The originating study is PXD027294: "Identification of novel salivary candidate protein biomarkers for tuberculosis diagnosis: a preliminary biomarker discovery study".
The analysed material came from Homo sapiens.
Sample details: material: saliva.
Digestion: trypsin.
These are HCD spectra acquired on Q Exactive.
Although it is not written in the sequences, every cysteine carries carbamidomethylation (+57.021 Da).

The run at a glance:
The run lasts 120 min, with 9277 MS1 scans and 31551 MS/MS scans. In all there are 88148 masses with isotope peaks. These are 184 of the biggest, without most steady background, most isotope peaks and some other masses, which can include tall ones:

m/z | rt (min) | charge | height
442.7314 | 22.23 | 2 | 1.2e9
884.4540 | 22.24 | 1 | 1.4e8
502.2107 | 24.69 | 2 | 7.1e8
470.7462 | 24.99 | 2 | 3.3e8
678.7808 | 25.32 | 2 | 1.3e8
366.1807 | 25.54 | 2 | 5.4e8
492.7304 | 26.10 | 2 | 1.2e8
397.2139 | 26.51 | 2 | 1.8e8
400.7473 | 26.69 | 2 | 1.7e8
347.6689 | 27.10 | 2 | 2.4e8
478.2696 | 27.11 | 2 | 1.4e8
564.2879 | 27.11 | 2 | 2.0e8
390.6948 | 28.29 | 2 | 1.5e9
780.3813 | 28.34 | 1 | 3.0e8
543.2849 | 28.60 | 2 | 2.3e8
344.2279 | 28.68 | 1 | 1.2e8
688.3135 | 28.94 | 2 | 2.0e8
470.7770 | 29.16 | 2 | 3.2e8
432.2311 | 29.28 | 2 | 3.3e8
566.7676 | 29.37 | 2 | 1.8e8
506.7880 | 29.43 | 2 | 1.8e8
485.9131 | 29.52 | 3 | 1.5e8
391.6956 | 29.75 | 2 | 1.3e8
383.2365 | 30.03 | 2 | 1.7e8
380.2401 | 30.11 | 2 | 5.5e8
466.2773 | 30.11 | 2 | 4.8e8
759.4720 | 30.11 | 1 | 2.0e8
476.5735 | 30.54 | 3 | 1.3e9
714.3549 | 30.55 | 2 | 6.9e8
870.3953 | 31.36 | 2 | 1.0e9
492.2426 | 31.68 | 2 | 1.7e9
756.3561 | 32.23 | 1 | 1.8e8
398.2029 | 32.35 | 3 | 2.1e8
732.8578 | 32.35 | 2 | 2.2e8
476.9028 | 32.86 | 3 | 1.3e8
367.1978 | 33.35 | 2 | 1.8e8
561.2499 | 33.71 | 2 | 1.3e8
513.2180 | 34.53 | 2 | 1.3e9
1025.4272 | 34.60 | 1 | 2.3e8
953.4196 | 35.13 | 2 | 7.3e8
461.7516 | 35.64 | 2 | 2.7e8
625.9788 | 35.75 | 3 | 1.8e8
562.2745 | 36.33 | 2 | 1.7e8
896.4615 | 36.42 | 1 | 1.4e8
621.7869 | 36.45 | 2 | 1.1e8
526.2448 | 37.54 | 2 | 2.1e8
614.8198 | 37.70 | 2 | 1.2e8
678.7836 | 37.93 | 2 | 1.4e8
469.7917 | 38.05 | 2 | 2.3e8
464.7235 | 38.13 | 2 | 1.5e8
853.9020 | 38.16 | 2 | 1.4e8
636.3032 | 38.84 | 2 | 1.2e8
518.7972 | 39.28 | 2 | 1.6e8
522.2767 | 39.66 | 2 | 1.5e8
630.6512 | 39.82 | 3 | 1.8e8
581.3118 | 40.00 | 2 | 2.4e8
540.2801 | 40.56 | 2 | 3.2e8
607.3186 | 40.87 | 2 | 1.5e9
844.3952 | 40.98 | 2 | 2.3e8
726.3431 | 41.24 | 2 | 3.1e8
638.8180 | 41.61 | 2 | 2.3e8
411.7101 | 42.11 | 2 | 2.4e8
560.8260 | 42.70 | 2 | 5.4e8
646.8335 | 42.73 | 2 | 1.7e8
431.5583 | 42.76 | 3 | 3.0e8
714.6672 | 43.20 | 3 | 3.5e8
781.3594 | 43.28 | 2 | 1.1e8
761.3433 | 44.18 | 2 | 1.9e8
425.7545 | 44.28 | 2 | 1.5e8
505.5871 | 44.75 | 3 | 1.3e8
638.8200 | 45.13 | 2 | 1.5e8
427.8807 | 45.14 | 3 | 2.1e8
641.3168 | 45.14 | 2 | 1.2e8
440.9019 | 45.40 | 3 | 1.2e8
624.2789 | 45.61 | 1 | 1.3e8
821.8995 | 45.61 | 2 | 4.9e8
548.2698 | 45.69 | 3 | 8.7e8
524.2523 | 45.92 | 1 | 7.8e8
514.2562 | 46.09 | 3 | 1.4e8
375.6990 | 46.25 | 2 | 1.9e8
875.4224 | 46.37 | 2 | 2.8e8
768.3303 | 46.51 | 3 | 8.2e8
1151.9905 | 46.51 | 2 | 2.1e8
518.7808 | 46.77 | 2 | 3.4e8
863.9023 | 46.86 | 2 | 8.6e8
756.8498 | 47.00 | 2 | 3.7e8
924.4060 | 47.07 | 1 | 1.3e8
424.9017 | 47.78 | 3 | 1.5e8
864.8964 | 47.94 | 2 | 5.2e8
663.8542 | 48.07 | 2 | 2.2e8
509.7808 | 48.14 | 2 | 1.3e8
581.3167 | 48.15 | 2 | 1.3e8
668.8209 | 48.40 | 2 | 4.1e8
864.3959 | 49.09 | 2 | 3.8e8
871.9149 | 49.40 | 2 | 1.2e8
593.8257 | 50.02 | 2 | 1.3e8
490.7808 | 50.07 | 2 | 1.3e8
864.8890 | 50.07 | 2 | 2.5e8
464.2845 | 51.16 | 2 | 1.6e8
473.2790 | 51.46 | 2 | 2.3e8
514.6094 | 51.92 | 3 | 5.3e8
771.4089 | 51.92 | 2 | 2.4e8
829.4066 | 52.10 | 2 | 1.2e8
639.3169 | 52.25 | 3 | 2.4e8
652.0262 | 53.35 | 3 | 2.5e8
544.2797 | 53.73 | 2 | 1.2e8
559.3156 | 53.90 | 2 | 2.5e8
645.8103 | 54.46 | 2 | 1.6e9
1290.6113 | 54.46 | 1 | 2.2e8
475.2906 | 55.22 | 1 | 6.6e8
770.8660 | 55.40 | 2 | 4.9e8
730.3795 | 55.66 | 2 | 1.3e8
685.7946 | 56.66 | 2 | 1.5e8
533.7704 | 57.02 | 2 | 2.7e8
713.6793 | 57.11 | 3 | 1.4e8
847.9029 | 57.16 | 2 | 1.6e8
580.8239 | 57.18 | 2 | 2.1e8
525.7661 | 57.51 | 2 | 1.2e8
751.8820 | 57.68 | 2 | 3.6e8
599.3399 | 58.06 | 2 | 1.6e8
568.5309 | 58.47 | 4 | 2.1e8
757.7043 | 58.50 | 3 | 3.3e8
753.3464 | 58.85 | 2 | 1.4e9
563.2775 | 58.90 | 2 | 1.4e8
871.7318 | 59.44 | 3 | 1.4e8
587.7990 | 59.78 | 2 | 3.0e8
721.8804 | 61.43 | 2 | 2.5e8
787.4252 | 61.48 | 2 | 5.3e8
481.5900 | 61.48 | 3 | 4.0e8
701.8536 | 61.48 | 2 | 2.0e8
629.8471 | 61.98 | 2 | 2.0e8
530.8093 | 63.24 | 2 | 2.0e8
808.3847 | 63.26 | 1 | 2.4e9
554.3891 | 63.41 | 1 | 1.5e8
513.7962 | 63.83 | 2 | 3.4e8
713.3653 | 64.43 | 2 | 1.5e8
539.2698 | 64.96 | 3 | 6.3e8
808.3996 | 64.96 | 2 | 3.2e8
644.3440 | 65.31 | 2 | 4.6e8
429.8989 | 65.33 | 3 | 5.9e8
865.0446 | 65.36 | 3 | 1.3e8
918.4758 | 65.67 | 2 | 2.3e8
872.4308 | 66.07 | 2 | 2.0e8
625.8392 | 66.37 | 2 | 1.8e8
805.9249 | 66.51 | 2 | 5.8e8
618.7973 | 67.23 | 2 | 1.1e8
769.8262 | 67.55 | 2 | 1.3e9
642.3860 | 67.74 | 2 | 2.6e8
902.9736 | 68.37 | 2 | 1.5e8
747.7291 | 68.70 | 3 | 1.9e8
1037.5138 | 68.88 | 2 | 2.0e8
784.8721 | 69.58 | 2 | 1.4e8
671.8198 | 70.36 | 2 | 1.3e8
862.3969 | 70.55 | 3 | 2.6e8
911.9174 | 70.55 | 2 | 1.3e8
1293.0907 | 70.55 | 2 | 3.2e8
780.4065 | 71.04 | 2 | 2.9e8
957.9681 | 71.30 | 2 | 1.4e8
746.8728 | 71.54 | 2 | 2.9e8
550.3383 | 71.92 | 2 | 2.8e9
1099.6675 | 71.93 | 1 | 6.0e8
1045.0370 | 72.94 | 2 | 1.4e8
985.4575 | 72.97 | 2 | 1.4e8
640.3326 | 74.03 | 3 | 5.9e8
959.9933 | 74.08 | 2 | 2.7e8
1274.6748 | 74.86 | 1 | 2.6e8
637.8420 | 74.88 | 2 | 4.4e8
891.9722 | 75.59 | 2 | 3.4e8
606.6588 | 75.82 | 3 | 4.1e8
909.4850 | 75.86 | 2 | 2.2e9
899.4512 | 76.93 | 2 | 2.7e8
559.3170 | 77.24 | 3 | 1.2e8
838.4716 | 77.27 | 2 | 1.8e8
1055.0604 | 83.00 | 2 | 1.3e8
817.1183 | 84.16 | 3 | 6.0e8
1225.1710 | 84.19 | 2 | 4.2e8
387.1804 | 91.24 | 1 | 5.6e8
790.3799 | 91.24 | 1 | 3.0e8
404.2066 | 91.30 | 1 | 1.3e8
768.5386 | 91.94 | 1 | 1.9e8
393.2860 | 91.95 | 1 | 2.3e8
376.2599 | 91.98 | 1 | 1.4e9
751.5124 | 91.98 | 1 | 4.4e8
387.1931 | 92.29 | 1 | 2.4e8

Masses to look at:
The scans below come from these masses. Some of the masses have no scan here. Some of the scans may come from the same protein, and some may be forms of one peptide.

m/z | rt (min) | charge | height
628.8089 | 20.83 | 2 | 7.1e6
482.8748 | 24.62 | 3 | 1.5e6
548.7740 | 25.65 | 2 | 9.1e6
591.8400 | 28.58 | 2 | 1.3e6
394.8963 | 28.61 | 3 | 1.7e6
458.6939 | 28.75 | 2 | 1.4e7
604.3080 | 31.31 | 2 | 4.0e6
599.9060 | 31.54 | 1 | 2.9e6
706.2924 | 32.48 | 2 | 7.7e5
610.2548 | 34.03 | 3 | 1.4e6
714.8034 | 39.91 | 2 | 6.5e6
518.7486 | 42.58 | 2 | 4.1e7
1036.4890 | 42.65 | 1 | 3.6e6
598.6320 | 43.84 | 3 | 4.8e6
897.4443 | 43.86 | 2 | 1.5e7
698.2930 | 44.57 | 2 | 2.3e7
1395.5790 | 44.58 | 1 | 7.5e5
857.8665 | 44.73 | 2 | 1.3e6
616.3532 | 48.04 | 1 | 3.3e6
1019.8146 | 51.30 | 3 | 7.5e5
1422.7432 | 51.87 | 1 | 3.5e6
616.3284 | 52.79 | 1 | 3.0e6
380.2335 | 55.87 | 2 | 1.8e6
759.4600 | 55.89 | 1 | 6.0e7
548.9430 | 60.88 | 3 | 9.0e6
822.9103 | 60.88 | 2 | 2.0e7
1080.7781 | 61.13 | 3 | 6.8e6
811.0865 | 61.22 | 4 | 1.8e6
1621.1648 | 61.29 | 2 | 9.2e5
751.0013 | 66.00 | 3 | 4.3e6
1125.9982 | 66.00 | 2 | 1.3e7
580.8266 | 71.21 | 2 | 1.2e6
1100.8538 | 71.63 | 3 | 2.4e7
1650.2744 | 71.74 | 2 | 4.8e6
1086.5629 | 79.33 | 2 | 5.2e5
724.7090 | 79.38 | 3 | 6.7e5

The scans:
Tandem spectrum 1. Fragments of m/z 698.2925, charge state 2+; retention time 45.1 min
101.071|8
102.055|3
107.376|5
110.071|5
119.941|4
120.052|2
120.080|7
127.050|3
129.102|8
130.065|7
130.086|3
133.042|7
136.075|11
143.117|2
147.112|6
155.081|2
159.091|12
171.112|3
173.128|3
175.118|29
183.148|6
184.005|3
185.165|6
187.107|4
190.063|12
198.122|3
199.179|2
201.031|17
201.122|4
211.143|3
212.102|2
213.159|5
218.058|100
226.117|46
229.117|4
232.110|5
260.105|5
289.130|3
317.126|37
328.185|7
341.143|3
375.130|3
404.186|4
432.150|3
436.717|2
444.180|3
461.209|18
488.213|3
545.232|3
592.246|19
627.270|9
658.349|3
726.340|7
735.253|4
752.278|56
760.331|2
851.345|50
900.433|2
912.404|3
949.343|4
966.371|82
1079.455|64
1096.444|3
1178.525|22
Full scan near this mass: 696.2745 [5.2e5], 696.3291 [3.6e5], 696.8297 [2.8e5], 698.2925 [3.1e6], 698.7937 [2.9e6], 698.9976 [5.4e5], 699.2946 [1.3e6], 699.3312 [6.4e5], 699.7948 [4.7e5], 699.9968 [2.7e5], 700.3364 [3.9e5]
Peptide call: GCVLDVCMGGGDR
Posterior probability: 0.99
Protein: IgGFc-binding protein (FCGBP, Q9Y6R7)
Annotated peaks: 218.058 = b2, 966.371 = y9, 1079.455 = y10, 752.278 = y7, 851.345 = y8, 317.126 = b3, 175.118 = y1, 1178.525 = y11, 592.246 = y6, 461.209 = y5, 190.063 = a2, 133.042 = immonium C(cam), 328.185 = internal VLD, 185.165 = internal VL-CO, 260.105 = internal CV, 232.110 = internal CV-CO, 213.159 = internal VL, 949.343 = y9-NH3, 404.186 = y4, 201.122 = internal LD-CO, 735.253 = y7-NH3, 229.117 = internal LD, 444.180 = y5-NH3, 545.232 = b5, 488.213 = internal CVLD, 289.130 = a3, 375.130 = internal DVC

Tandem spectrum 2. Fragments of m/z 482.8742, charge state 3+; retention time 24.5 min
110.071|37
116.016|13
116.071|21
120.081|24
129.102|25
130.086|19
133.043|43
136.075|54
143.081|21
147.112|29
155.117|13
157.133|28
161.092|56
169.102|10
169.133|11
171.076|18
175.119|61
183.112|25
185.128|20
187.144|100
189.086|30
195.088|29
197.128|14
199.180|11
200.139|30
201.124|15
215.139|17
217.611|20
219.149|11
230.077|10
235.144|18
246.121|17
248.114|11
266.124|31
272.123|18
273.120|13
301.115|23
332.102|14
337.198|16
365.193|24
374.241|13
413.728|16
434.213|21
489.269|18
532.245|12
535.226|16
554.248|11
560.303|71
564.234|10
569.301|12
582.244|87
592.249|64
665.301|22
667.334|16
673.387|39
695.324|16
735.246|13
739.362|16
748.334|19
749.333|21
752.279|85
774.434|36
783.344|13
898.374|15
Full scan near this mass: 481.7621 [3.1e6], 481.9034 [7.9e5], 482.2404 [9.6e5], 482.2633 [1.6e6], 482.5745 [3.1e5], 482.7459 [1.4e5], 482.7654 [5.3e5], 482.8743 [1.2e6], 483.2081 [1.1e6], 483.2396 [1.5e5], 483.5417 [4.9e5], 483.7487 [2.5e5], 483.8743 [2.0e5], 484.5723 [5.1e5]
Peptide call: HGAVCGLCGNMDR
Posterior probability: 0.99
Protein: IgGFc-binding protein (FCGBP, Q9Y6R7)
Annotated peaks: 582.244 = b6, 752.279 = y6, 592.249 = y5, 175.119 = y1, 133.043 = immonium C(cam), 110.071 = immonium H, 266.124 = b3, 195.088 = b2, 365.193 = b4, 695.324 = b7, 535.226 = y4, 337.198 = a4, 667.334 = a7, 332.102 = internal CGN, 735.246 = y6-NH3, 273.120 = y2-NH3, 554.248 = a6, 248.114 = b3-H2O, 564.234 = b6-H2O

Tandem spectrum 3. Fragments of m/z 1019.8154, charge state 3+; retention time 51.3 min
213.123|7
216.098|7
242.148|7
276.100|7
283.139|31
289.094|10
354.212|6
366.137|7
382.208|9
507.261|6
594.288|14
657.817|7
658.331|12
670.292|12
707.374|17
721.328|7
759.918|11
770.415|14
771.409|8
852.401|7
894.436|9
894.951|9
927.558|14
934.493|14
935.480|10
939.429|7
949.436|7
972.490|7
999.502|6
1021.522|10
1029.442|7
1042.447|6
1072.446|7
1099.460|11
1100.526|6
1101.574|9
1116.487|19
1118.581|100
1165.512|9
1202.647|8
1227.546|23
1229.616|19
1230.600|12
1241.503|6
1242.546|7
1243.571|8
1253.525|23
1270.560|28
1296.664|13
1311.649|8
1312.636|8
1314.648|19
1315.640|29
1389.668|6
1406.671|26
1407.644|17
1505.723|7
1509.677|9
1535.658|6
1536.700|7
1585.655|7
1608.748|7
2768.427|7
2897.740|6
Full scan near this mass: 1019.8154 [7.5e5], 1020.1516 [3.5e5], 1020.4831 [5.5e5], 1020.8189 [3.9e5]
Peptide call: unidentified

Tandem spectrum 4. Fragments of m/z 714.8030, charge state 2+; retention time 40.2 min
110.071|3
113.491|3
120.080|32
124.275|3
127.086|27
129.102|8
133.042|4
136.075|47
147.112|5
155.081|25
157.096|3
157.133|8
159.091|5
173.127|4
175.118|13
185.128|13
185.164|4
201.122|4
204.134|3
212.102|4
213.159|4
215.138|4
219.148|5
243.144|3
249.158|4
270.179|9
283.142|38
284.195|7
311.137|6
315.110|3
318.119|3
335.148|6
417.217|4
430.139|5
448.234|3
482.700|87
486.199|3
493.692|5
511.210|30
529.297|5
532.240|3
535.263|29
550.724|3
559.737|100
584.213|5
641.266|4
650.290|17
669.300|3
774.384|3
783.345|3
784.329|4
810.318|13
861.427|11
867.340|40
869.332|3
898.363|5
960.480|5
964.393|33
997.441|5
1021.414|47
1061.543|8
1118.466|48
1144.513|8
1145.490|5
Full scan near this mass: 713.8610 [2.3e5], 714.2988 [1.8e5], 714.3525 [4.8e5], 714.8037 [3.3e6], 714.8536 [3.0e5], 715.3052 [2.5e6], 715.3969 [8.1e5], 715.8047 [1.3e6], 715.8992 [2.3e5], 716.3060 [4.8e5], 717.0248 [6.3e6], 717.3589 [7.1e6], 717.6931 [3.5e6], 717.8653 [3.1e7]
Peptide call: FYPGPGCDSLCR
Posterior probability: 0.99
Protein: IgGFc-binding protein (FCGBP, Q9Y6R7)
Annotated peaks: 559.737 = y10^2+, 482.700 = y8^2+, 1118.466 = y10, 1021.414 = y9, 136.075 = immonium Y, 867.340 = y7, 283.142 = a2, 964.393 = y8, 120.080 = immonium F, 511.210 = y9^2+, 535.263 = y4, 127.086 = internal PG-CO, 155.081 = internal PG, 650.290 = y5, 175.118 = y1, 810.318 = y6, 311.137 = b2, 335.148 = y2, 430.139 = internal PGCD, 584.213 = internal PGPGCD, 212.102 = internal GPG, 641.266 = y11^2+, 133.042 = immonium C(cam), 173.127 = internal SL-CO, 201.122 = internal SL, 315.110 = internal PGC, 318.119 = y2-NH3, 448.234 = y3

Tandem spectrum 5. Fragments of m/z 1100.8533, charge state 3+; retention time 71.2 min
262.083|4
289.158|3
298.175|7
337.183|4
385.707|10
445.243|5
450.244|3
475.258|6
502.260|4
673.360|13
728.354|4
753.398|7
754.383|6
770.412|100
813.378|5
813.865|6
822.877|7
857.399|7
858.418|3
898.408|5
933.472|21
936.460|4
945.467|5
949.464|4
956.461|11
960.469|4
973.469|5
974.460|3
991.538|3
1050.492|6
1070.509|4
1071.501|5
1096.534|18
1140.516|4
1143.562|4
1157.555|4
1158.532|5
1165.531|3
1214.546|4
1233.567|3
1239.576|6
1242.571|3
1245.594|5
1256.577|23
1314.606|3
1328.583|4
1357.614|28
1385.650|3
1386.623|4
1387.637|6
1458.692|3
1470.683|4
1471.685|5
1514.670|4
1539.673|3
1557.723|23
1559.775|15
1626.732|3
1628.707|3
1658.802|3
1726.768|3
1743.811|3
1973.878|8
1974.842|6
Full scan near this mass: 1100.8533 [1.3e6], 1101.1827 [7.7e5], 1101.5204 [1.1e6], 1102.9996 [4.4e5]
Peptide call: SPIFGPEEVN(deam)SVEGNSVSITCYYPPTSVNR
Posterior probability: 0.40
Other contenders: SPIFGPEEVNSVEGNSVSITCYYPPTSVNR picked at isotope +1 [0.40]; SPIFGPEEVNSVEGN(deam)SVSITCYYPPTSVNR [0.15]
Protein: Polymeric immunoglobulin receptor (PIGR, P01833)
Annotated peaks for the first candidate: 770.412 = y7, 1357.614 = y11, 1256.577 = y10, 1557.723 = b15, 933.472 = y8, 1096.534 = y9, 673.360 = y6, 956.461 = b9, 385.707 = y7^2+, 753.398 = y7-NH3, 298.175 = b3, 857.399 = b8, 1387.637 = b13 13C, 475.258 = y4, 1239.576 = b12-H2O, 1471.685 = y12 13C, 445.243 = b4, 1158.532 = b11, 1071.501 = b10, 1140.516 = b11-H2O, 262.083 = internal TC, 1386.623 = b13, 728.354 = b7, 1470.683 = y12, 502.260 = b5, 337.183 = y6^2+, 289.158 = y2, 1539.673 = b15-H2O, 1626.732 = b16-H2O, 1743.811 = b17, 1726.768 = b17-NH3

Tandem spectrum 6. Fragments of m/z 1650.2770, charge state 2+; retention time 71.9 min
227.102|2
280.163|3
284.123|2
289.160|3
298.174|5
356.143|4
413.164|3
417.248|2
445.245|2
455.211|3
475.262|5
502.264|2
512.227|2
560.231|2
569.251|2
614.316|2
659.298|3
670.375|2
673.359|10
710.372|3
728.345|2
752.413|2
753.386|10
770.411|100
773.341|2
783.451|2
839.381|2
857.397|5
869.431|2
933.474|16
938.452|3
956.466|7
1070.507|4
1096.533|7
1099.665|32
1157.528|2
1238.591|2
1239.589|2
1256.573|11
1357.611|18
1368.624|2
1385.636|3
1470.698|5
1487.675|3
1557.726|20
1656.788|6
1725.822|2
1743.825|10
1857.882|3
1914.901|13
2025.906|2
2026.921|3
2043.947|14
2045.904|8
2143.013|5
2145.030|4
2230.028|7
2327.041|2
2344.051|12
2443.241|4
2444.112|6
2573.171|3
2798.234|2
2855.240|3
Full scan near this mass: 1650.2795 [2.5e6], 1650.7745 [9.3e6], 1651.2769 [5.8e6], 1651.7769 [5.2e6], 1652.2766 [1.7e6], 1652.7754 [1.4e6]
Peptide call: SPIFGPEEVNSVEGNSVSITCYYPPTSVNR
Posterior probability: 0.99
Protein: Polymeric immunoglobulin receptor (PIGR, P01833)
Annotated peaks: 770.411 = y7, 1557.726 = y13, 1357.611 = y11, 933.474 = y8, 2043.947 = b20, 1914.901 = y17, 2344.051 = y21, 1256.573 = y10, 753.386 = y7-NH3, 673.359 = y6, 1743.825 = y15, 1096.533 = y9, 2230.028 = y20, 956.466 = b9, 1656.788 = y14, 1470.698 = y12, 857.397 = b8, 2143.013 = y19, 475.262 = y4, 298.174 = b3, 356.143 = internal PEE, 1070.507 = b10, 1857.882 = y16, 289.160 = y2, 2026.921 = b20-NH3, 1385.636 = b13, 413.164 = internal GPEE, 938.452 = b9-H2O, 455.211 = internal PEEV, 280.163 = b3-H2O, 227.102 = internal PE, 1239.589 = b12-NH3, 839.381 = b8-H2O, 502.264 = b5, 445.245 = b4, 284.123 = internal GPE, 1725.822 = y15-H2O, 2025.906 = y18-H2O, 2327.041 = y21-NH3, 1157.528 = b11, 417.248 = a4, 1238.591 = b12-H2O, 569.251 = internal PEEVN, 1368.624 = b13-NH3

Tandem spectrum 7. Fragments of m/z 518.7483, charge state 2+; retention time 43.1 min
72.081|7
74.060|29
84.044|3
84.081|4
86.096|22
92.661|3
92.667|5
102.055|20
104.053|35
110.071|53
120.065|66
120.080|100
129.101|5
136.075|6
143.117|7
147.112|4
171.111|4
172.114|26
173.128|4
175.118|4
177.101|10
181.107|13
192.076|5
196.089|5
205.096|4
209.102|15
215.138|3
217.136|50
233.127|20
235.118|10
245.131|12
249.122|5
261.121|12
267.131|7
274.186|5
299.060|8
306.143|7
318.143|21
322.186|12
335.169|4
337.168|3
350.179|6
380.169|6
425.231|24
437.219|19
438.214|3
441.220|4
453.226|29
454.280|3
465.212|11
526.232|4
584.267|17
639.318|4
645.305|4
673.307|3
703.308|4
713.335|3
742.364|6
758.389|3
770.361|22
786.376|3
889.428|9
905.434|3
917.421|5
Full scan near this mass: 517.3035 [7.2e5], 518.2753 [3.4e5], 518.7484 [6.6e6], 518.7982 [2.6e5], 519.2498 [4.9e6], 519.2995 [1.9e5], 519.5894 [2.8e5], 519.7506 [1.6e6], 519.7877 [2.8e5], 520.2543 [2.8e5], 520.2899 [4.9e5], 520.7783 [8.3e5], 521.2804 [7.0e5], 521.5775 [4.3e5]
Peptide call: MAHLMMFR
Posterior probability: 0.98
Protein: Zinc finger protein 790 (ZNF790, Q6PG37)
Annotated peaks: 120.080 = immonium F, 110.071 = immonium H, 104.053 = immonium M, 453.226 = b4, 425.231 = a4, 86.096 = immonium L/I, 584.267 = b5, 322.186 = y2, 175.118 = y1

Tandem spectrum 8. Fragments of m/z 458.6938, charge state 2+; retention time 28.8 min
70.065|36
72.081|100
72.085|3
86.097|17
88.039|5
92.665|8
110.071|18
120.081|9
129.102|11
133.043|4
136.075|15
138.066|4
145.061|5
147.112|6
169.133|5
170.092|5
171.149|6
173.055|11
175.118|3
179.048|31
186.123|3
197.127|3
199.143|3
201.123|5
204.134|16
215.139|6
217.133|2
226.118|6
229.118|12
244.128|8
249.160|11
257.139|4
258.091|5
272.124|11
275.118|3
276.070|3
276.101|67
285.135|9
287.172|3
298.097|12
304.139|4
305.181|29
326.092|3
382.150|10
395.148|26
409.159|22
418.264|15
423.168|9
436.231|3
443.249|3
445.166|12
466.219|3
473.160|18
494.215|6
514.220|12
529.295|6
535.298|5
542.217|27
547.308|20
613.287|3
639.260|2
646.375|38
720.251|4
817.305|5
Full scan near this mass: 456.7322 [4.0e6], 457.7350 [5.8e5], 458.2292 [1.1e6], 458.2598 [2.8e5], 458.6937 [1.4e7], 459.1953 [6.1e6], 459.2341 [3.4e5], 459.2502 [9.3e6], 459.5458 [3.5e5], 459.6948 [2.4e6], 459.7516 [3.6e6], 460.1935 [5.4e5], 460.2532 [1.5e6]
Peptide call: VPCHFPC
Posterior probability: 0.95
Protein: Polymeric immunoglobulin receptor (PIGR, P01833)
Annotated peaks: 72.081 = immonium V, 276.101 = y2, 70.065 = immonium P, 179.048 = y1, 542.217 = y4-H2O, 395.148 = internal PCH, 409.159 = y6^2+, 110.071 = immonium H, 445.166 = internal CHF, 298.097 = internal CH, 120.081 = immonium F, 423.168 = y3, 285.135 = internal HF, 494.215 = b4, 169.133 = a2, 258.091 = y2-H2O, 817.305 = y6, 720.251 = y5, 257.139 = internal HF-CO, 133.043 = immonium C(cam), 197.127 = b2, 466.219 = a4

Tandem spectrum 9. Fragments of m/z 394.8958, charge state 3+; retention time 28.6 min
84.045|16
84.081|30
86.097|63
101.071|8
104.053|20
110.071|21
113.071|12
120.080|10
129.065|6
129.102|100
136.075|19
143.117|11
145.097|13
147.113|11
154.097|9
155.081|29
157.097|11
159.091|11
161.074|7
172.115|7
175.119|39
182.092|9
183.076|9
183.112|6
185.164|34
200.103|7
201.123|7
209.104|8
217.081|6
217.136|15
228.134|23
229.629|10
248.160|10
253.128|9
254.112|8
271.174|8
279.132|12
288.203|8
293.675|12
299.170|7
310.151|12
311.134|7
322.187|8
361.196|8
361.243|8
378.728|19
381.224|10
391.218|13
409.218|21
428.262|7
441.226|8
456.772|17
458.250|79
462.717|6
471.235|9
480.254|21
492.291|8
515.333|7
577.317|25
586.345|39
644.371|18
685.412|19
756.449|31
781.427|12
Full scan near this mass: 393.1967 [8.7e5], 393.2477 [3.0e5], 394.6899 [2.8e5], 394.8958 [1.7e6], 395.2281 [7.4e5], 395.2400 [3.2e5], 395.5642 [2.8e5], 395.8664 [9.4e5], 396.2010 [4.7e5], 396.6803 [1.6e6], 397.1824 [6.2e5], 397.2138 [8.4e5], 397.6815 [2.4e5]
Peptide call: QAAGVAVKPWR
Posterior probability: 0.99
Protein: IgGFc-binding protein (FCGBP, Q9Y6R7)
Annotated peaks: 458.250 = y3, 175.119 = y1, 586.345 = y4, 756.449 = y6, 84.081 = immonium K-NH3, 228.134 = internal AGV, 480.254 = b6-H2O, 409.218 = b5-H2O, 378.728 = y6^2+, 685.412 = y5, 456.772 = y8^2+, 84.045 = immonium Q-NH3, 310.151 = b4-H2O, 293.675 = y4^2+, 159.091 = immonium W, 229.629 = y3^2+, 183.076 = b2-NH3, 253.128 = b3-H2O, 182.092 = b2-H2O, 101.071 = a1, 361.196 = y2, 492.291 = y9^2+, 441.226 = y3-NH3, 254.112 = b3-NH3, 299.170 = internal AAGV, 311.134 = b4-NH3, 200.103 = b2, 428.262 = y7^2+

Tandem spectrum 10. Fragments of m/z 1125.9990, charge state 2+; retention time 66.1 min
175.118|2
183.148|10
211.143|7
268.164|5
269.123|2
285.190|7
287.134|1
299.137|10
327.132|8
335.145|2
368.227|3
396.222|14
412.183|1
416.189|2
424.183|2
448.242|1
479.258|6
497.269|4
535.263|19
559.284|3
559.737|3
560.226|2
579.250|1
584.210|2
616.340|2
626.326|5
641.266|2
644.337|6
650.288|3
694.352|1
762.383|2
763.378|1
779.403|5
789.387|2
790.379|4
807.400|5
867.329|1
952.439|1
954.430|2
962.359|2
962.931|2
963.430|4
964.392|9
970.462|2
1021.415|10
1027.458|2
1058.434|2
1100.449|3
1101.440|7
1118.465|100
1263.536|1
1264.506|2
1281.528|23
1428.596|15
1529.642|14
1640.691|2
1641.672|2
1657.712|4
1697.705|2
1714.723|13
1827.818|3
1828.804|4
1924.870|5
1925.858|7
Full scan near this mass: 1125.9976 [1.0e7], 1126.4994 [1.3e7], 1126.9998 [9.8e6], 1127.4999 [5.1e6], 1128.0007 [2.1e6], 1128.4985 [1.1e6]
Relative to scan 4, this peptide measures about 822.39 Da heavier. Recurring here: that scan's y2, y4, y5, y8, y9, y10, y10^2+ and y11^2+.
Peptide call: YYPLGQTFYPGPGCDSLCR
Posterior probability: 0.99
Protein: IgGFc-binding protein (FCGBP, Q9Y6R7)
Annotated peaks: 1118.465 = y10, 1281.528 = y11, 535.263 = y4, 1428.596 = y12, 396.222 = internal PLGQ, 1529.642 = y13, 1714.723 = y15, 1021.415 = y9, 183.148 = internal PL-CO, 299.137 = a2, 964.392 = y8, 327.132 = b2, 1101.440 = y10-NH3, 211.143 = internal PL, 1925.858 = y17 13C, 644.337 = internal PLGQTF, 1924.870 = y17, 268.164 = internal PLG, 497.269 = internal PLGQT, 1657.712 = y14, 559.737 = y10^2+, 1827.818 = y16, 1100.449 = y10-H2O, 650.288 = y5, 424.183 = b3, 584.210 = internal PGPGCD, 269.123 = internal GQT-H2O, 175.118 = y1, 335.145 = y2, 1264.506 = y11-NH3, 970.462 = b8, 962.931 = y17^2+, 641.266 = y11^2+, 1697.705 = y15-NH3, 412.183 = internal TFY, 287.134 = internal GQT

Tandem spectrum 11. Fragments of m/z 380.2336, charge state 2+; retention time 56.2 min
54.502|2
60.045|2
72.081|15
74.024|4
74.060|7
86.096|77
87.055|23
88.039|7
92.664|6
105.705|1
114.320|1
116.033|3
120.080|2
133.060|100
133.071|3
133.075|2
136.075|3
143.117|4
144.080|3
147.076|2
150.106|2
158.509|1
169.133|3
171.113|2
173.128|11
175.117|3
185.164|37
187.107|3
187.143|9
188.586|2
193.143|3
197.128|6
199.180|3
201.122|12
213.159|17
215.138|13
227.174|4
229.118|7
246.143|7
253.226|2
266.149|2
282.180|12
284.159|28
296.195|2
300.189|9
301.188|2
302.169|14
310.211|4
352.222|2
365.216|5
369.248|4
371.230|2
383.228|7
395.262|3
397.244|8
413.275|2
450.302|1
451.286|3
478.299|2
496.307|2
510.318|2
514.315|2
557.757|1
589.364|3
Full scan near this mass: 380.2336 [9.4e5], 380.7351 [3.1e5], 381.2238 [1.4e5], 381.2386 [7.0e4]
Peptide call: LVSLTLN
Posterior probability: 0.90
Protein: Polymeric immunoglobulin receptor (PIGR, P01833)
Annotated peaks: 133.060 = y1, 86.096 = immonium L/I, 185.164 = a2, 284.159 = internal SLT-H2O, 87.055 = immonium N, 213.159 = b2, 72.081 = immonium V, 302.169 = internal SLT, 215.138 = internal LT, 201.122 = internal SL, 282.180 = b3-H2O, 173.128 = internal SL-CO, 187.143 = internal LT-CO, 300.189 = b3, 246.143 = y2, 229.118 = y2-NH3, 74.060 = immonium T, 197.128 = internal LT-H2O, 116.033 = y1-NH3, 187.107 = internal VS, 395.262 = b4-H2O, 60.045 = immonium S, 496.307 = b5-H2O, 413.275 = b4, 514.315 = b5, 371.230 = precursor-H2O^2+

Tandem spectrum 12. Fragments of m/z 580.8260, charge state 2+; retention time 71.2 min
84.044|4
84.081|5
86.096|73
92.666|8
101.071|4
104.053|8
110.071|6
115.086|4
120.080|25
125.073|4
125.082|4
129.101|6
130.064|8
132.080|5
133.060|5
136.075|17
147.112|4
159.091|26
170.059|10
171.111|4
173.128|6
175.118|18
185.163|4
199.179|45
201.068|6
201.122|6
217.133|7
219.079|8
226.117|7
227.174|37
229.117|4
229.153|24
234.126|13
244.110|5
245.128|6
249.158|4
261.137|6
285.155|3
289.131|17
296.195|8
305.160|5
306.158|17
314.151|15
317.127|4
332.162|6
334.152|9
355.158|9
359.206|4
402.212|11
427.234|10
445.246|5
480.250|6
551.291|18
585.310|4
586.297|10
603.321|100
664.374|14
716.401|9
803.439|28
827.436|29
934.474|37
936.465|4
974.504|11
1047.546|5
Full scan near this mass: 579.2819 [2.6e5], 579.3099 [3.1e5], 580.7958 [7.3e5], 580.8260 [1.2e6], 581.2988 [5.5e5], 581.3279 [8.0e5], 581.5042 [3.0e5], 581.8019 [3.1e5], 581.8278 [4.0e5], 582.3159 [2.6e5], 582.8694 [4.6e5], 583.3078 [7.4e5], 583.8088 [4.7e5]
Peptide call: LLMSIPSPFR
Posterior probability: 0.99
Protein: IgGFc-binding protein (FCGBP, Q9Y6R7)
Annotated peaks: 603.321 = y5, 86.096 = immonium L/I, 199.179 = a2, 227.174 = b2, 934.474 = y8, 803.439 = y7, 120.080 = immonium F, 175.118 = y1, 314.151 = internal LMS-H2O, 402.212 = y3-NH3, 586.297 = y5-NH3, 427.234 = b4-H2O, 716.401 = y6, 219.079 = internal MS, 104.053 = immonium M, 217.133 = internal LM-CO, 245.128 = internal LM, 201.122 = internal SI, 332.162 = internal LMS, 173.128 = internal SI-CO, 201.068 = internal MS-H2O, 305.160 = y2-NH3, 445.246 = b4, 585.310 = y5-H2O

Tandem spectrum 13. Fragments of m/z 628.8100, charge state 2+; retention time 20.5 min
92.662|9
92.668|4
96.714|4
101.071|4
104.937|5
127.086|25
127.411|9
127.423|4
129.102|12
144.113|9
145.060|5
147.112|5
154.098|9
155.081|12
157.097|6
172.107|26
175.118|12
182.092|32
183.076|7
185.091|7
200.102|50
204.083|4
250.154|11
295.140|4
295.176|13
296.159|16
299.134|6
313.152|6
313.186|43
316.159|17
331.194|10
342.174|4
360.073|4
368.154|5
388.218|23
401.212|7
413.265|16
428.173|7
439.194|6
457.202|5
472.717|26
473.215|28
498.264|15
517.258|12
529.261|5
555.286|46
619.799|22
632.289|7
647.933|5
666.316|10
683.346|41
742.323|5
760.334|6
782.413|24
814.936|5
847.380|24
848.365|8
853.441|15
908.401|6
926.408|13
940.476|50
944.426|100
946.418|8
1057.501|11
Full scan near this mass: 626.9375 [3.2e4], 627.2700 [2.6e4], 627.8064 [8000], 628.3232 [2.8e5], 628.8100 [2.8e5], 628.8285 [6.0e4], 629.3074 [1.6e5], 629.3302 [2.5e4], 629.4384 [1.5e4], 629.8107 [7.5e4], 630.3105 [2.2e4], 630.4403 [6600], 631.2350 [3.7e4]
Peptide call: QALPSQDEGPSK
Posterior probability: 0.99
Protein: Polymeric immunoglobulin receptor (PIGR, P01833)
Annotated peaks: 944.426 = y9, 200.102 = b2, 313.186 = b3, 182.092 = b2-H2O, 473.215 = y9^2+ 13C, 172.107 = a2, 472.717 = y9^2+, 127.086 = internal GP-CO, 847.380 = y8, 388.218 = y4, 619.799 = precursor-H2O^2+, 296.159 = b3-NH3, 295.176 = b3-H2O, 926.408 = b9, 129.102 = y1-H2O, 517.258 = y5, 155.081 = internal GP, 1057.501 = y10, 331.194 = y3, 183.076 = b2-NH3, 632.289 = y6, 428.173 = internal PSQD, 185.091 = internal PS, 157.097 = internal PS-CO, 313.152 = internal PSQ, 760.334 = y7, 908.401 = b9-H2O, 529.261 = y10^2+, 742.323 = y7-H2O, 147.112 = y1, 295.140 = internal PSQ-H2O, 101.071 = a1

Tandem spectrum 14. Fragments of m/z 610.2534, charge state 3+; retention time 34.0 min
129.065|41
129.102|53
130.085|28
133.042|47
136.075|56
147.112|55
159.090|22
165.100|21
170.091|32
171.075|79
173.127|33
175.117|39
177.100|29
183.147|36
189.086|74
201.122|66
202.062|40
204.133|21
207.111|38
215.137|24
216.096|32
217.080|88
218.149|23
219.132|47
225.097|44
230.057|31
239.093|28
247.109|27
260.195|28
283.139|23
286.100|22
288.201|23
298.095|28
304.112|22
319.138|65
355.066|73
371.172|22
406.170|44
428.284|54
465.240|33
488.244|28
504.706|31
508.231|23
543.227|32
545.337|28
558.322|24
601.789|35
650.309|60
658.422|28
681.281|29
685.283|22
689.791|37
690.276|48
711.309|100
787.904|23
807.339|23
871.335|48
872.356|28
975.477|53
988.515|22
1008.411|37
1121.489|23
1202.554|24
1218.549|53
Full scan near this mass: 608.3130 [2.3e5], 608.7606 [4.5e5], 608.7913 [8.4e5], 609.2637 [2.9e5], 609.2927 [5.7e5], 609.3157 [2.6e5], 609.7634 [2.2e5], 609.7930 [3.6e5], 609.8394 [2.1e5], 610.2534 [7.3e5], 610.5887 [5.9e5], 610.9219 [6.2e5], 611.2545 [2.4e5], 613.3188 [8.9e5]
Peptide call: TDSFCPLHCPAHSHY
Posterior probability: 0.99
Protein: IgGFc-binding protein (FCGBP, Q9Y6R7)
Annotated peaks: 711.309 = y6, 217.080 = b2, 189.086 = a2, 319.138 = y2, 136.075 = immonium Y, 1218.549 = y10, 133.042 = immonium C(cam), 406.170 = y3, 1008.411 = y8, 689.791 = y11^2+, 543.227 = y4, 504.706 = y8^2+, 1121.489 = y9, 508.231 = internal CPLH, 304.112 = b3, 371.172 = internal CPL, 286.100 = b3-H2O

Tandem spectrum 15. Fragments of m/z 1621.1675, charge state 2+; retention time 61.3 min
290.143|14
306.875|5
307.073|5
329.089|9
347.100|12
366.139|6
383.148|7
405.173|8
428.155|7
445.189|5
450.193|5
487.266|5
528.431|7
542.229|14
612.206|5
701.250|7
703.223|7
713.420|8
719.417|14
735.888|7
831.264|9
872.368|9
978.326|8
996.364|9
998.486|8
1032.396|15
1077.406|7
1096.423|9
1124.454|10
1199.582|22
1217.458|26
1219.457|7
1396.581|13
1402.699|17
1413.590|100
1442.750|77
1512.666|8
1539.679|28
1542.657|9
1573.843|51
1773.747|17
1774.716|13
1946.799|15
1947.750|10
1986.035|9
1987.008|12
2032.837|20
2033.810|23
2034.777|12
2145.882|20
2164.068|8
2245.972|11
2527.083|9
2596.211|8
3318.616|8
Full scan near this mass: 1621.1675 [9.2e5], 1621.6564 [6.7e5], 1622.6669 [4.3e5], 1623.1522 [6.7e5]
Peptide call: EGCVCDAGFVLSGDTCVPVGQCGCLHDDR picked at isotope +1
Posterior probability: 0.90
Protein: IgGFc-binding protein (FCGBP, Q9Y6R7)
Annotated peaks: 1413.590 = y12, 1217.458 = y10, 2145.882 = y19, 2032.837 = y18, 1773.747 = y15, 1032.396 = y8, 290.143 = y2, 542.229 = y4, 1396.581 = y12-NH3, 347.100 = b3, 996.364 = b9, 872.368 = y7, 831.264 = b8-H2O, 329.089 = b3-H2O, 405.173 = y3, 1512.666 = y13, 978.326 = b9-H2O, 1077.406 = b10-H2O, 703.223 = b6-H2O, 428.155 = b4-H2O, 445.189 = internal VGQC

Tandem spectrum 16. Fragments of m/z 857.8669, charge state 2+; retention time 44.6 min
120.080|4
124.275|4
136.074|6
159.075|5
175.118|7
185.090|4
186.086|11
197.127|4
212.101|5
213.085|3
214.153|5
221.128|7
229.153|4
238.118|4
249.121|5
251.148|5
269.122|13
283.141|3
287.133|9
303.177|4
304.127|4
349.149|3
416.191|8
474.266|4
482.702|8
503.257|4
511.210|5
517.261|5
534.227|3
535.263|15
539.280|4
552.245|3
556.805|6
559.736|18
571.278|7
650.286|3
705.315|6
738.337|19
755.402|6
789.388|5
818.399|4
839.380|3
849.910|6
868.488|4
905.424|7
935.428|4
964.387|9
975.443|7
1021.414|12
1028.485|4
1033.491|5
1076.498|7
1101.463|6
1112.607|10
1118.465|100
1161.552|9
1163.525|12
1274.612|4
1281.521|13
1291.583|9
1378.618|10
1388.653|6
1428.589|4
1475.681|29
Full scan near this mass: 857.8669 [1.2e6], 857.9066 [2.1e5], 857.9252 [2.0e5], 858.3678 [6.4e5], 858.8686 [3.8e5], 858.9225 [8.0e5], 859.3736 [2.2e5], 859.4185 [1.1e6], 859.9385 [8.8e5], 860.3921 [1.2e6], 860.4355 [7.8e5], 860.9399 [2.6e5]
Compared with scan 4, this peptide measures about 286.13 Da heavier. Recurring here: scan 4's y4, y5, y8, y8^2+, y9, y9^2+, y10 and y10^2+.
Peptide call: GQTFYPGPGCDSLCR
Posterior probability: 0.99
Protein: IgGFc-binding protein (FCGBP, Q9Y6R7)
Annotated peaks: 1118.465 = y10, 559.736 = y10^2+, 535.263 = y4, 269.122 = b3-H2O, 1281.521 = y11, 1021.414 = y9, 186.086 = b2, 964.387 = y8, 287.133 = b3, 482.702 = y8^2+, 416.191 = b4-H2O, 175.118 = y1, 221.128 = internal TF-CO, 136.074 = immonium Y, 212.101 = internal GPG, 249.121 = internal TF, 511.210 = y9^2+, 1428.589 = y12, 120.080 = immonium F, 650.286 = y5

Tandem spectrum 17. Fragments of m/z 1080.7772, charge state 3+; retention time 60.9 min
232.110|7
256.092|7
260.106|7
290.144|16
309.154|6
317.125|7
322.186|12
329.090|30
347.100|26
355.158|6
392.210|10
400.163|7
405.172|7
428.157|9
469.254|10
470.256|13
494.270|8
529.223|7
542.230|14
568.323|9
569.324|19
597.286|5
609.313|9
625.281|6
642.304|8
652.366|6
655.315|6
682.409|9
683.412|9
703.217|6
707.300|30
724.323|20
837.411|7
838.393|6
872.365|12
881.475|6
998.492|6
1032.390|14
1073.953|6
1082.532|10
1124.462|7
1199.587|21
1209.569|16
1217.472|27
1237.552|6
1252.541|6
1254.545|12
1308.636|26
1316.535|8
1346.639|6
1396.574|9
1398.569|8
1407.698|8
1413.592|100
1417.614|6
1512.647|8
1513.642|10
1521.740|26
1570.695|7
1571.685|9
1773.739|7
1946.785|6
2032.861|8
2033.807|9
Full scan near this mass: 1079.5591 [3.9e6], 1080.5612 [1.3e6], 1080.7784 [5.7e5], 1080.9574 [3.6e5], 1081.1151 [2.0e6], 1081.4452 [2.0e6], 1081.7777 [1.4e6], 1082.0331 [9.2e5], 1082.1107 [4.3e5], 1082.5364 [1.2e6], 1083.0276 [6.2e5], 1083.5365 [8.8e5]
Peptide call: EGCVCDAGFVLSGDTCVPVGQCGCLHDDR
Posterior probability: 0.90
Protein: IgGFc-binding protein (FCGBP, Q9Y6R7)
Annotated peaks: 1413.592 = y12, 707.300 = y12^2+, 329.090 = b3-H2O, 1217.472 = y10, 347.100 = b3, 290.144 = y2, 1032.390 = y8, 542.230 = y4, 872.365 = y7, 1513.642 = y13 13C, 1396.574 = y12-NH3, 428.157 = b4-H2O, 1316.535 = y11, 1512.647 = y13, 317.125 = internal GCV, 232.110 = internal CV-CO, 260.106 = internal CV, 405.172 = y3, 1773.739 = y15, 703.217 = b6-H2O, 655.315 = y5

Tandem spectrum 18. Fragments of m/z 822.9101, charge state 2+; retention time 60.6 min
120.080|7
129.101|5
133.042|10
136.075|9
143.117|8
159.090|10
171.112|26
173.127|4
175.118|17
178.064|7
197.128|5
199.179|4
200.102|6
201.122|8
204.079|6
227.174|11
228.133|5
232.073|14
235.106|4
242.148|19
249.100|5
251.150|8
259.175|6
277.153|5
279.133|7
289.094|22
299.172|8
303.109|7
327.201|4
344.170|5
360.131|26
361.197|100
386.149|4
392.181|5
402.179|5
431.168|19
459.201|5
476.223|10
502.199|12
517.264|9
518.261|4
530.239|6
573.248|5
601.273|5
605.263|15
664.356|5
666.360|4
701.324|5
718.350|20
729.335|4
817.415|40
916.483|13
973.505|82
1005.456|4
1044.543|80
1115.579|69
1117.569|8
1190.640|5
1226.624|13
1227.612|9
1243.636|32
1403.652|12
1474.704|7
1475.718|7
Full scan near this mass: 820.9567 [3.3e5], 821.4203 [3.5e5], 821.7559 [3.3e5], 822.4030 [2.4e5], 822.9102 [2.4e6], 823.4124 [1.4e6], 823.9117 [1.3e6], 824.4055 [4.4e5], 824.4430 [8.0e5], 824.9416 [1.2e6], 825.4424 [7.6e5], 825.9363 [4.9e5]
Peptide call: VAACQAAGVVIEDWR
Posterior probability: 0.99
Protein: IgGFc-binding protein (FCGBP, Q9Y6R7)
Annotated peaks: 361.197 = y2, 973.505 = y8, 1044.543 = y9, 1115.579 = y10, 817.415 = y6, 1243.636 = y11, 171.112 = b2, 360.131 = internal ACQ, 289.094 = internal CQ, 718.350 = y5, 242.148 = b3, 431.168 = internal AACQ, 175.118 = y1, 605.263 = y4, 232.073 = internal AC, 916.483 = y7, 159.090 = immonium W, 133.042 = immonium C(cam), 476.223 = y3, 299.172 = internal AAGV, 143.117 = a2, 303.109 = internal AAC, 1475.718 = y13 13C, 1474.704 = y13, 530.239 = b5, 200.102 = internal QA, 204.079 = internal AC-CO, 601.273 = b6, 459.201 = y3-NH3, 402.179 = b4, 701.324 = y5-NH3, 228.133 = internal AGV, 344.170 = y2-NH3, 327.201 = internal AGVV, 729.335 = b8

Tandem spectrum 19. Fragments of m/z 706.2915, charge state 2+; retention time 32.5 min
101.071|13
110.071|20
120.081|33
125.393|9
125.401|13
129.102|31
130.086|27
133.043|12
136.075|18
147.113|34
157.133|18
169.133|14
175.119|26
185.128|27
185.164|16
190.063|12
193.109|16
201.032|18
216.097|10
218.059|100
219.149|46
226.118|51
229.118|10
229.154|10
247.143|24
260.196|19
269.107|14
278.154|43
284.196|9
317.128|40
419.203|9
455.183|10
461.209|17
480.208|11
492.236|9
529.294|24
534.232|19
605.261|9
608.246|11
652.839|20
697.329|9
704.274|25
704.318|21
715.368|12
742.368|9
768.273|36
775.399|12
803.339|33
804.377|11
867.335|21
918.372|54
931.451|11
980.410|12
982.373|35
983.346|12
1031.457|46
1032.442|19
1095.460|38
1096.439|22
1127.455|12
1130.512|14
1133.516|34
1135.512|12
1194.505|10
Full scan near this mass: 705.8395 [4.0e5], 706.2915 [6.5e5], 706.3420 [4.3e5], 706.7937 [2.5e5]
Relative to scan 1, the neutral mass is about 16.00 Da heavier. The peaks in common include scan 1's b2, b3, y1 and y5. Moved by the same mass: scan 1's y6 to 608.246, y7 to 768.273, y8 to 867.335, y9 to 982.373, y10 to 1095.460.
Peptide call: GCVLDVCM(ox)GGGDR
Posterior probability: 0.99
Protein: IgGFc-binding protein (FCGBP, Q9Y6R7)
Annotated peaks: 218.059 = b2, 918.372 = y9-CH4SO, 1031.457 = y10-CH4SO, 317.128 = b3, 1095.460 = y10, 768.273 = y7, 982.373 = y9, 175.119 = y1, 704.274 = y7-CH4SO, 867.335 = y8, 461.209 = y5, 133.043 = immonium C(cam), 190.063 = a2, 608.246 = y6, 1194.505 = y11

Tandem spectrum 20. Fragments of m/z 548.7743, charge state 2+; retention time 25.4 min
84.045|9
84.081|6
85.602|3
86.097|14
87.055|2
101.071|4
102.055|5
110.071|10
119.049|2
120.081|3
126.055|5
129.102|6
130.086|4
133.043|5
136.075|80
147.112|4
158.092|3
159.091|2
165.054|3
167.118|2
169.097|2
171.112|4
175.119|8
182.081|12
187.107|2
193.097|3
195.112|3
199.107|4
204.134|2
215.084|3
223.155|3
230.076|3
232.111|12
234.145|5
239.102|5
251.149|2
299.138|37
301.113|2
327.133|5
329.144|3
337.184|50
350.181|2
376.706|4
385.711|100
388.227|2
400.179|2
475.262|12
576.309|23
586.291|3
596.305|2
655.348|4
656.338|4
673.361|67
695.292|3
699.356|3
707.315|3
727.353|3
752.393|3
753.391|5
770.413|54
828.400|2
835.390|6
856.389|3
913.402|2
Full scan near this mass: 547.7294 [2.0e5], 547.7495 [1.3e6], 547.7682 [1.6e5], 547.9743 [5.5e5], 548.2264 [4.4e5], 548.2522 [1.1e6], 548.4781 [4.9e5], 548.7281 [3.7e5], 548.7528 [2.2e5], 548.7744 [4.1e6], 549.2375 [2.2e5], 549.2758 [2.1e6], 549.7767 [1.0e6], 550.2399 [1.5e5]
Against scan 6, this peptide measures about 2203.01 Da lighter. The peaks in common include scan 6's y4, y6 and y7.
Peptide call: YYPPTSVNR
Posterior probability: 0.99
Protein: Polymeric immunoglobulin receptor (PIGR, P01833)
Annotated peaks: 385.711 = y7^2+, 136.075 = immonium Y, 673.361 = y6, 770.413 = y7, 337.184 = y6^2+, 299.138 = a2, 576.309 = y5, 475.262 = y4, 175.119 = y1, 753.391 = y7-NH3, 327.133 = b2, 376.706 = y7-H2O^2+, 199.107 = internal PT, 171.112 = internal PT-CO, 656.338 = y6-NH3, 655.348 = y6-H2O, 158.092 = y1-NH3, 195.112 = internal PP, 388.227 = y3, 169.097 = internal SV-H2O, 187.107 = internal SV, 87.055 = immonium N, 167.118 = internal PP-CO, 596.305 = internal PPTSVN

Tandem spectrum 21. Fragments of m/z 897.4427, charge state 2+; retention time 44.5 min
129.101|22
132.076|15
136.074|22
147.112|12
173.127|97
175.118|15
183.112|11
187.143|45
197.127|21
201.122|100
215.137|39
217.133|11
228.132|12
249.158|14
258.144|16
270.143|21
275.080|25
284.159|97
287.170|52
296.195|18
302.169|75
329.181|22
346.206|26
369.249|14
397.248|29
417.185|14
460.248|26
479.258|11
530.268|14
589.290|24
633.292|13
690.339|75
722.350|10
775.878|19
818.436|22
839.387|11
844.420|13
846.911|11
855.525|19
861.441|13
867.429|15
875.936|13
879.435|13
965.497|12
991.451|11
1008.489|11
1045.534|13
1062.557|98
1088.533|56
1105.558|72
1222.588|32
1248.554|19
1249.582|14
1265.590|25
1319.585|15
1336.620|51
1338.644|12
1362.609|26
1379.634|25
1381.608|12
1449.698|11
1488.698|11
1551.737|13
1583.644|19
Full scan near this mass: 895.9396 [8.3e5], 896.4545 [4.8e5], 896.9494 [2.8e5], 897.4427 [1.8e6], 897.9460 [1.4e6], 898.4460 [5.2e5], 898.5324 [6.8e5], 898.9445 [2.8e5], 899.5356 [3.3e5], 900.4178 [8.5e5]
Peptide call: TVTINCPFK(carb)TENAQK
Posterior probability: 0.90
Protein: Polymeric immunoglobulin receptor (PIGR, P01833)
Annotated peaks: 201.122 = b2, 173.127 = a2, 284.159 = b3-H2O, 302.169 = b3, 690.339 = y6, 1105.558 = y9, 1088.533 = y9-NH3, 187.143 = internal TI-CO, 215.137 = internal TI, 460.248 = y4, 1362.609 = y11-NH3, 346.206 = y3, 1379.634 = y11, 275.080 = internal NC, 1265.590 = y10, 589.290 = y5, 129.101 = y1-H2O, 329.181 = y3-NH3, 197.127 = internal TI-H2O, 1248.554 = y10-NH3, 258.144 = y2-NH3, 861.441 = y7, 633.292 = y10^2+, 147.112 = y1, 228.132 = internal IN, 846.911 = y14^2+, 183.112 = b2-H2O

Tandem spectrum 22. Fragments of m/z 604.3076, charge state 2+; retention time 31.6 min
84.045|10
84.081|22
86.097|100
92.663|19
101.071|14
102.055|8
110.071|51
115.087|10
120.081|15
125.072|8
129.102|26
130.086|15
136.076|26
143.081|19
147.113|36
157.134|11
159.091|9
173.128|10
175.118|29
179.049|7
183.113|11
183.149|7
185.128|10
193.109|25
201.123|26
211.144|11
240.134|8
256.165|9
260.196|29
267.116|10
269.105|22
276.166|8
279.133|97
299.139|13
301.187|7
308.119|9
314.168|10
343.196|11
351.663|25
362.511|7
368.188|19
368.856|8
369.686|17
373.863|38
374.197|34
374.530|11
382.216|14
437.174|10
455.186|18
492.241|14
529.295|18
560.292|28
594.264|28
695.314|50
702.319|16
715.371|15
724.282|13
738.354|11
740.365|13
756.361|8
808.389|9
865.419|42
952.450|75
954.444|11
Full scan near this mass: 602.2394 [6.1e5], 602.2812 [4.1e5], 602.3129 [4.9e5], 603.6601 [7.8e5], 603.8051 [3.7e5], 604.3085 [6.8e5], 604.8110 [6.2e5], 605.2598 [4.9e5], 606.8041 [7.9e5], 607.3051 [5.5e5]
Peptide call: AALSGLTGCTTR
Posterior probability: 0.99
Protein: IgGFc-binding protein (FCGBP, Q9Y6R7)
Annotated peaks: 86.097 = immonium L/I, 952.450 = y9, 695.314 = y6, 865.419 = y8, 175.118 = y1, 594.264 = y5, 143.081 = b2, 343.196 = b4, 115.087 = a2, 808.389 = y7, 256.165 = b3, 276.166 = y2, 125.072 = b2-H2O

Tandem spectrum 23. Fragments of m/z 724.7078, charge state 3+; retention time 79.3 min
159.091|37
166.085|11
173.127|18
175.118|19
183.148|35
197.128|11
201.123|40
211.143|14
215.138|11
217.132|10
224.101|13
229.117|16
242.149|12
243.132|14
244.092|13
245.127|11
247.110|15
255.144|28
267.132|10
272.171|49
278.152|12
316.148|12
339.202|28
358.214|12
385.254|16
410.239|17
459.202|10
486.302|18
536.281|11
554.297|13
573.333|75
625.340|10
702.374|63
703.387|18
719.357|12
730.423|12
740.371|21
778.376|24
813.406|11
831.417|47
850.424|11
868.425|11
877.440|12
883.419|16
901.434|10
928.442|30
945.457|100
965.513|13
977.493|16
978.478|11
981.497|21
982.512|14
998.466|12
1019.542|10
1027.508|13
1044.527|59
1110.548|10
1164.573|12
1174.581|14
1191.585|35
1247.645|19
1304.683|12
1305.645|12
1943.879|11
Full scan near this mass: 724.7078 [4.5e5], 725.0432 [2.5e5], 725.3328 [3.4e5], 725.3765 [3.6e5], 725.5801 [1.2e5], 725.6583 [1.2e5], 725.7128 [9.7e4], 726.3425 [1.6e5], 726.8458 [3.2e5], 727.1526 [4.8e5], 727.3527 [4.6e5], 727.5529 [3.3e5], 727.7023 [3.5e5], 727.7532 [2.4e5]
Peptide call: GSPIQAWQLFVNEESTIPR
Posterior probability: 0.99
Protein: Polymeric immunoglobulin receptor (PIGR, P01833)
Annotated peaks: 945.457 = y8, 573.333 = y5, 702.374 = y6, 1044.527 = y9, 272.171 = y2, 831.417 = y7, 159.091 = immonium W, 1191.585 = y10, 183.148 = internal PI-CO, 339.202 = internal PIQ, 255.144 = y2-NH3, 740.371 = b7, 175.118 = y1, 486.302 = y4, 410.239 = internal PIQA, 385.254 = y3, 211.143 = internal PI, 1027.508 = y9-NH3, 224.101 = b3-H2O, 244.092 = internal NE, 1304.683 = y11, 242.149 = internal IQ, 197.128 = internal TI-H2O, 868.425 = b8, 813.406 = y7-H2O, 215.138 = internal TI, 850.424 = b8-H2O, 536.281 = b6-H2O

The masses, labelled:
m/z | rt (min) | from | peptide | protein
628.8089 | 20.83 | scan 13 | QALPSQDEGPSK | PIGR
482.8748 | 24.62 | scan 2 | HGAVCGLCGNMDR | FCGBP
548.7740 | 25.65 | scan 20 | YYPPTSVNR | PIGR
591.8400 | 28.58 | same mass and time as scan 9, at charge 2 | QAAGVAVKPWR | FCGBP
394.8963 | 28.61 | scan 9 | QAAGVAVKPWR | FCGBP
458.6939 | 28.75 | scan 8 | VPCHFPC | PIGR
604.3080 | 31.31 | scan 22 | AALSGLTGCTTR | FCGBP
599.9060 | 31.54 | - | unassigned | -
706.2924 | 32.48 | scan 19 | GCVLDVCM(ox)GGGDR | FCGBP
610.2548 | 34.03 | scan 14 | TDSFCPLHCPAHSHY | FCGBP
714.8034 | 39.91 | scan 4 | FYPGPGCDSLCR | FCGBP
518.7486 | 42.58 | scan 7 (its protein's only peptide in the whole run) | MAHLMMFR | ZNF790 (rests on one peptide)
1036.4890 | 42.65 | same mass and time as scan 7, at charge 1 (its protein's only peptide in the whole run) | MAHLMMFR | ZNF790 (rests on one peptide)
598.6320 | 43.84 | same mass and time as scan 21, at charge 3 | TVTINCPFK(carb)TENAQK | PIGR
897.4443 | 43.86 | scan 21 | TVTINCPFK(carb)TENAQK | PIGR
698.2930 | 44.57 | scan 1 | GCVLDVCMGGGDR | FCGBP
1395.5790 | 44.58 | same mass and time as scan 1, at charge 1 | GCVLDVCMGGGDR | FCGBP
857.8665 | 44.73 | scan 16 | GQTFYPGPGCDSLCR | FCGBP
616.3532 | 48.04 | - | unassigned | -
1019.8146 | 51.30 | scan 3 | unassigned | -
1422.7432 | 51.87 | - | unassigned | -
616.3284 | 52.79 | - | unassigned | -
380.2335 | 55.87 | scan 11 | LVSLTLN | PIGR
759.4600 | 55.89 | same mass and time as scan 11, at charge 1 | LVSLTLN | PIGR
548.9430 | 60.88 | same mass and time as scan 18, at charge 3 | VAACQAAGVVIEDWR | FCGBP
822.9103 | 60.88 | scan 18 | VAACQAAGVVIEDWR | FCGBP
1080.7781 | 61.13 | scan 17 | EGCVCDAGFVLSGDTCVPVGQCGCLHDDR | FCGBP
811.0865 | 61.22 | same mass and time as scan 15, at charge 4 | EGCVCDAGFVLSGDTCVPVGQCGCLHDDR picked at isotope +1 | FCGBP
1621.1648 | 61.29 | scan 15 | EGCVCDAGFVLSGDTCVPVGQCGCLHDDR picked at isotope +1 | FCGBP
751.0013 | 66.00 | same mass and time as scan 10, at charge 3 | YYPLGQTFYPGPGCDSLCR | FCGBP
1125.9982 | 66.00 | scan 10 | YYPLGQTFYPGPGCDSLCR | FCGBP
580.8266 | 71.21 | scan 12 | LLMSIPSPFR | FCGBP
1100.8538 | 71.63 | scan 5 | SPIFGPEEVN(deam)SVEGNSVSITCYYPPTSVNR (modification uncertain) | PIGR
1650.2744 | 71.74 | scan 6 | SPIFGPEEVNSVEGNSVSITCYYPPTSVNR | PIGR
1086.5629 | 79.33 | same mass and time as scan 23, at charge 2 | GSPIQAWQLFVNEESTIPR | PIGR
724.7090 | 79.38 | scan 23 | GSPIQAWQLFVNEESTIPR | PIGR

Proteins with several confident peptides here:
- Scans 1, 2, 4, 9, 10, 12, 14, 15, 16, 17, 18, 19 and 22: 11 peptides of IgGFc-binding protein (FCGBP, Q9Y6R7). These scans cover residues 1808-1820, 1904-1916, 1927-1941, 2369-2416, 4970-4979, 5102-5127 and 5139-5150 of its 5405 residues.
- Scans 5, 6, 8, 11, 13, 20, 21 and 23: 7 peptides of Polymeric immunoglobulin receptor (PIGR, P01833). These scans cover residues 20-49, 147-161, 336-354, 480-486, 504-515 and 526-532 of its 764 residues.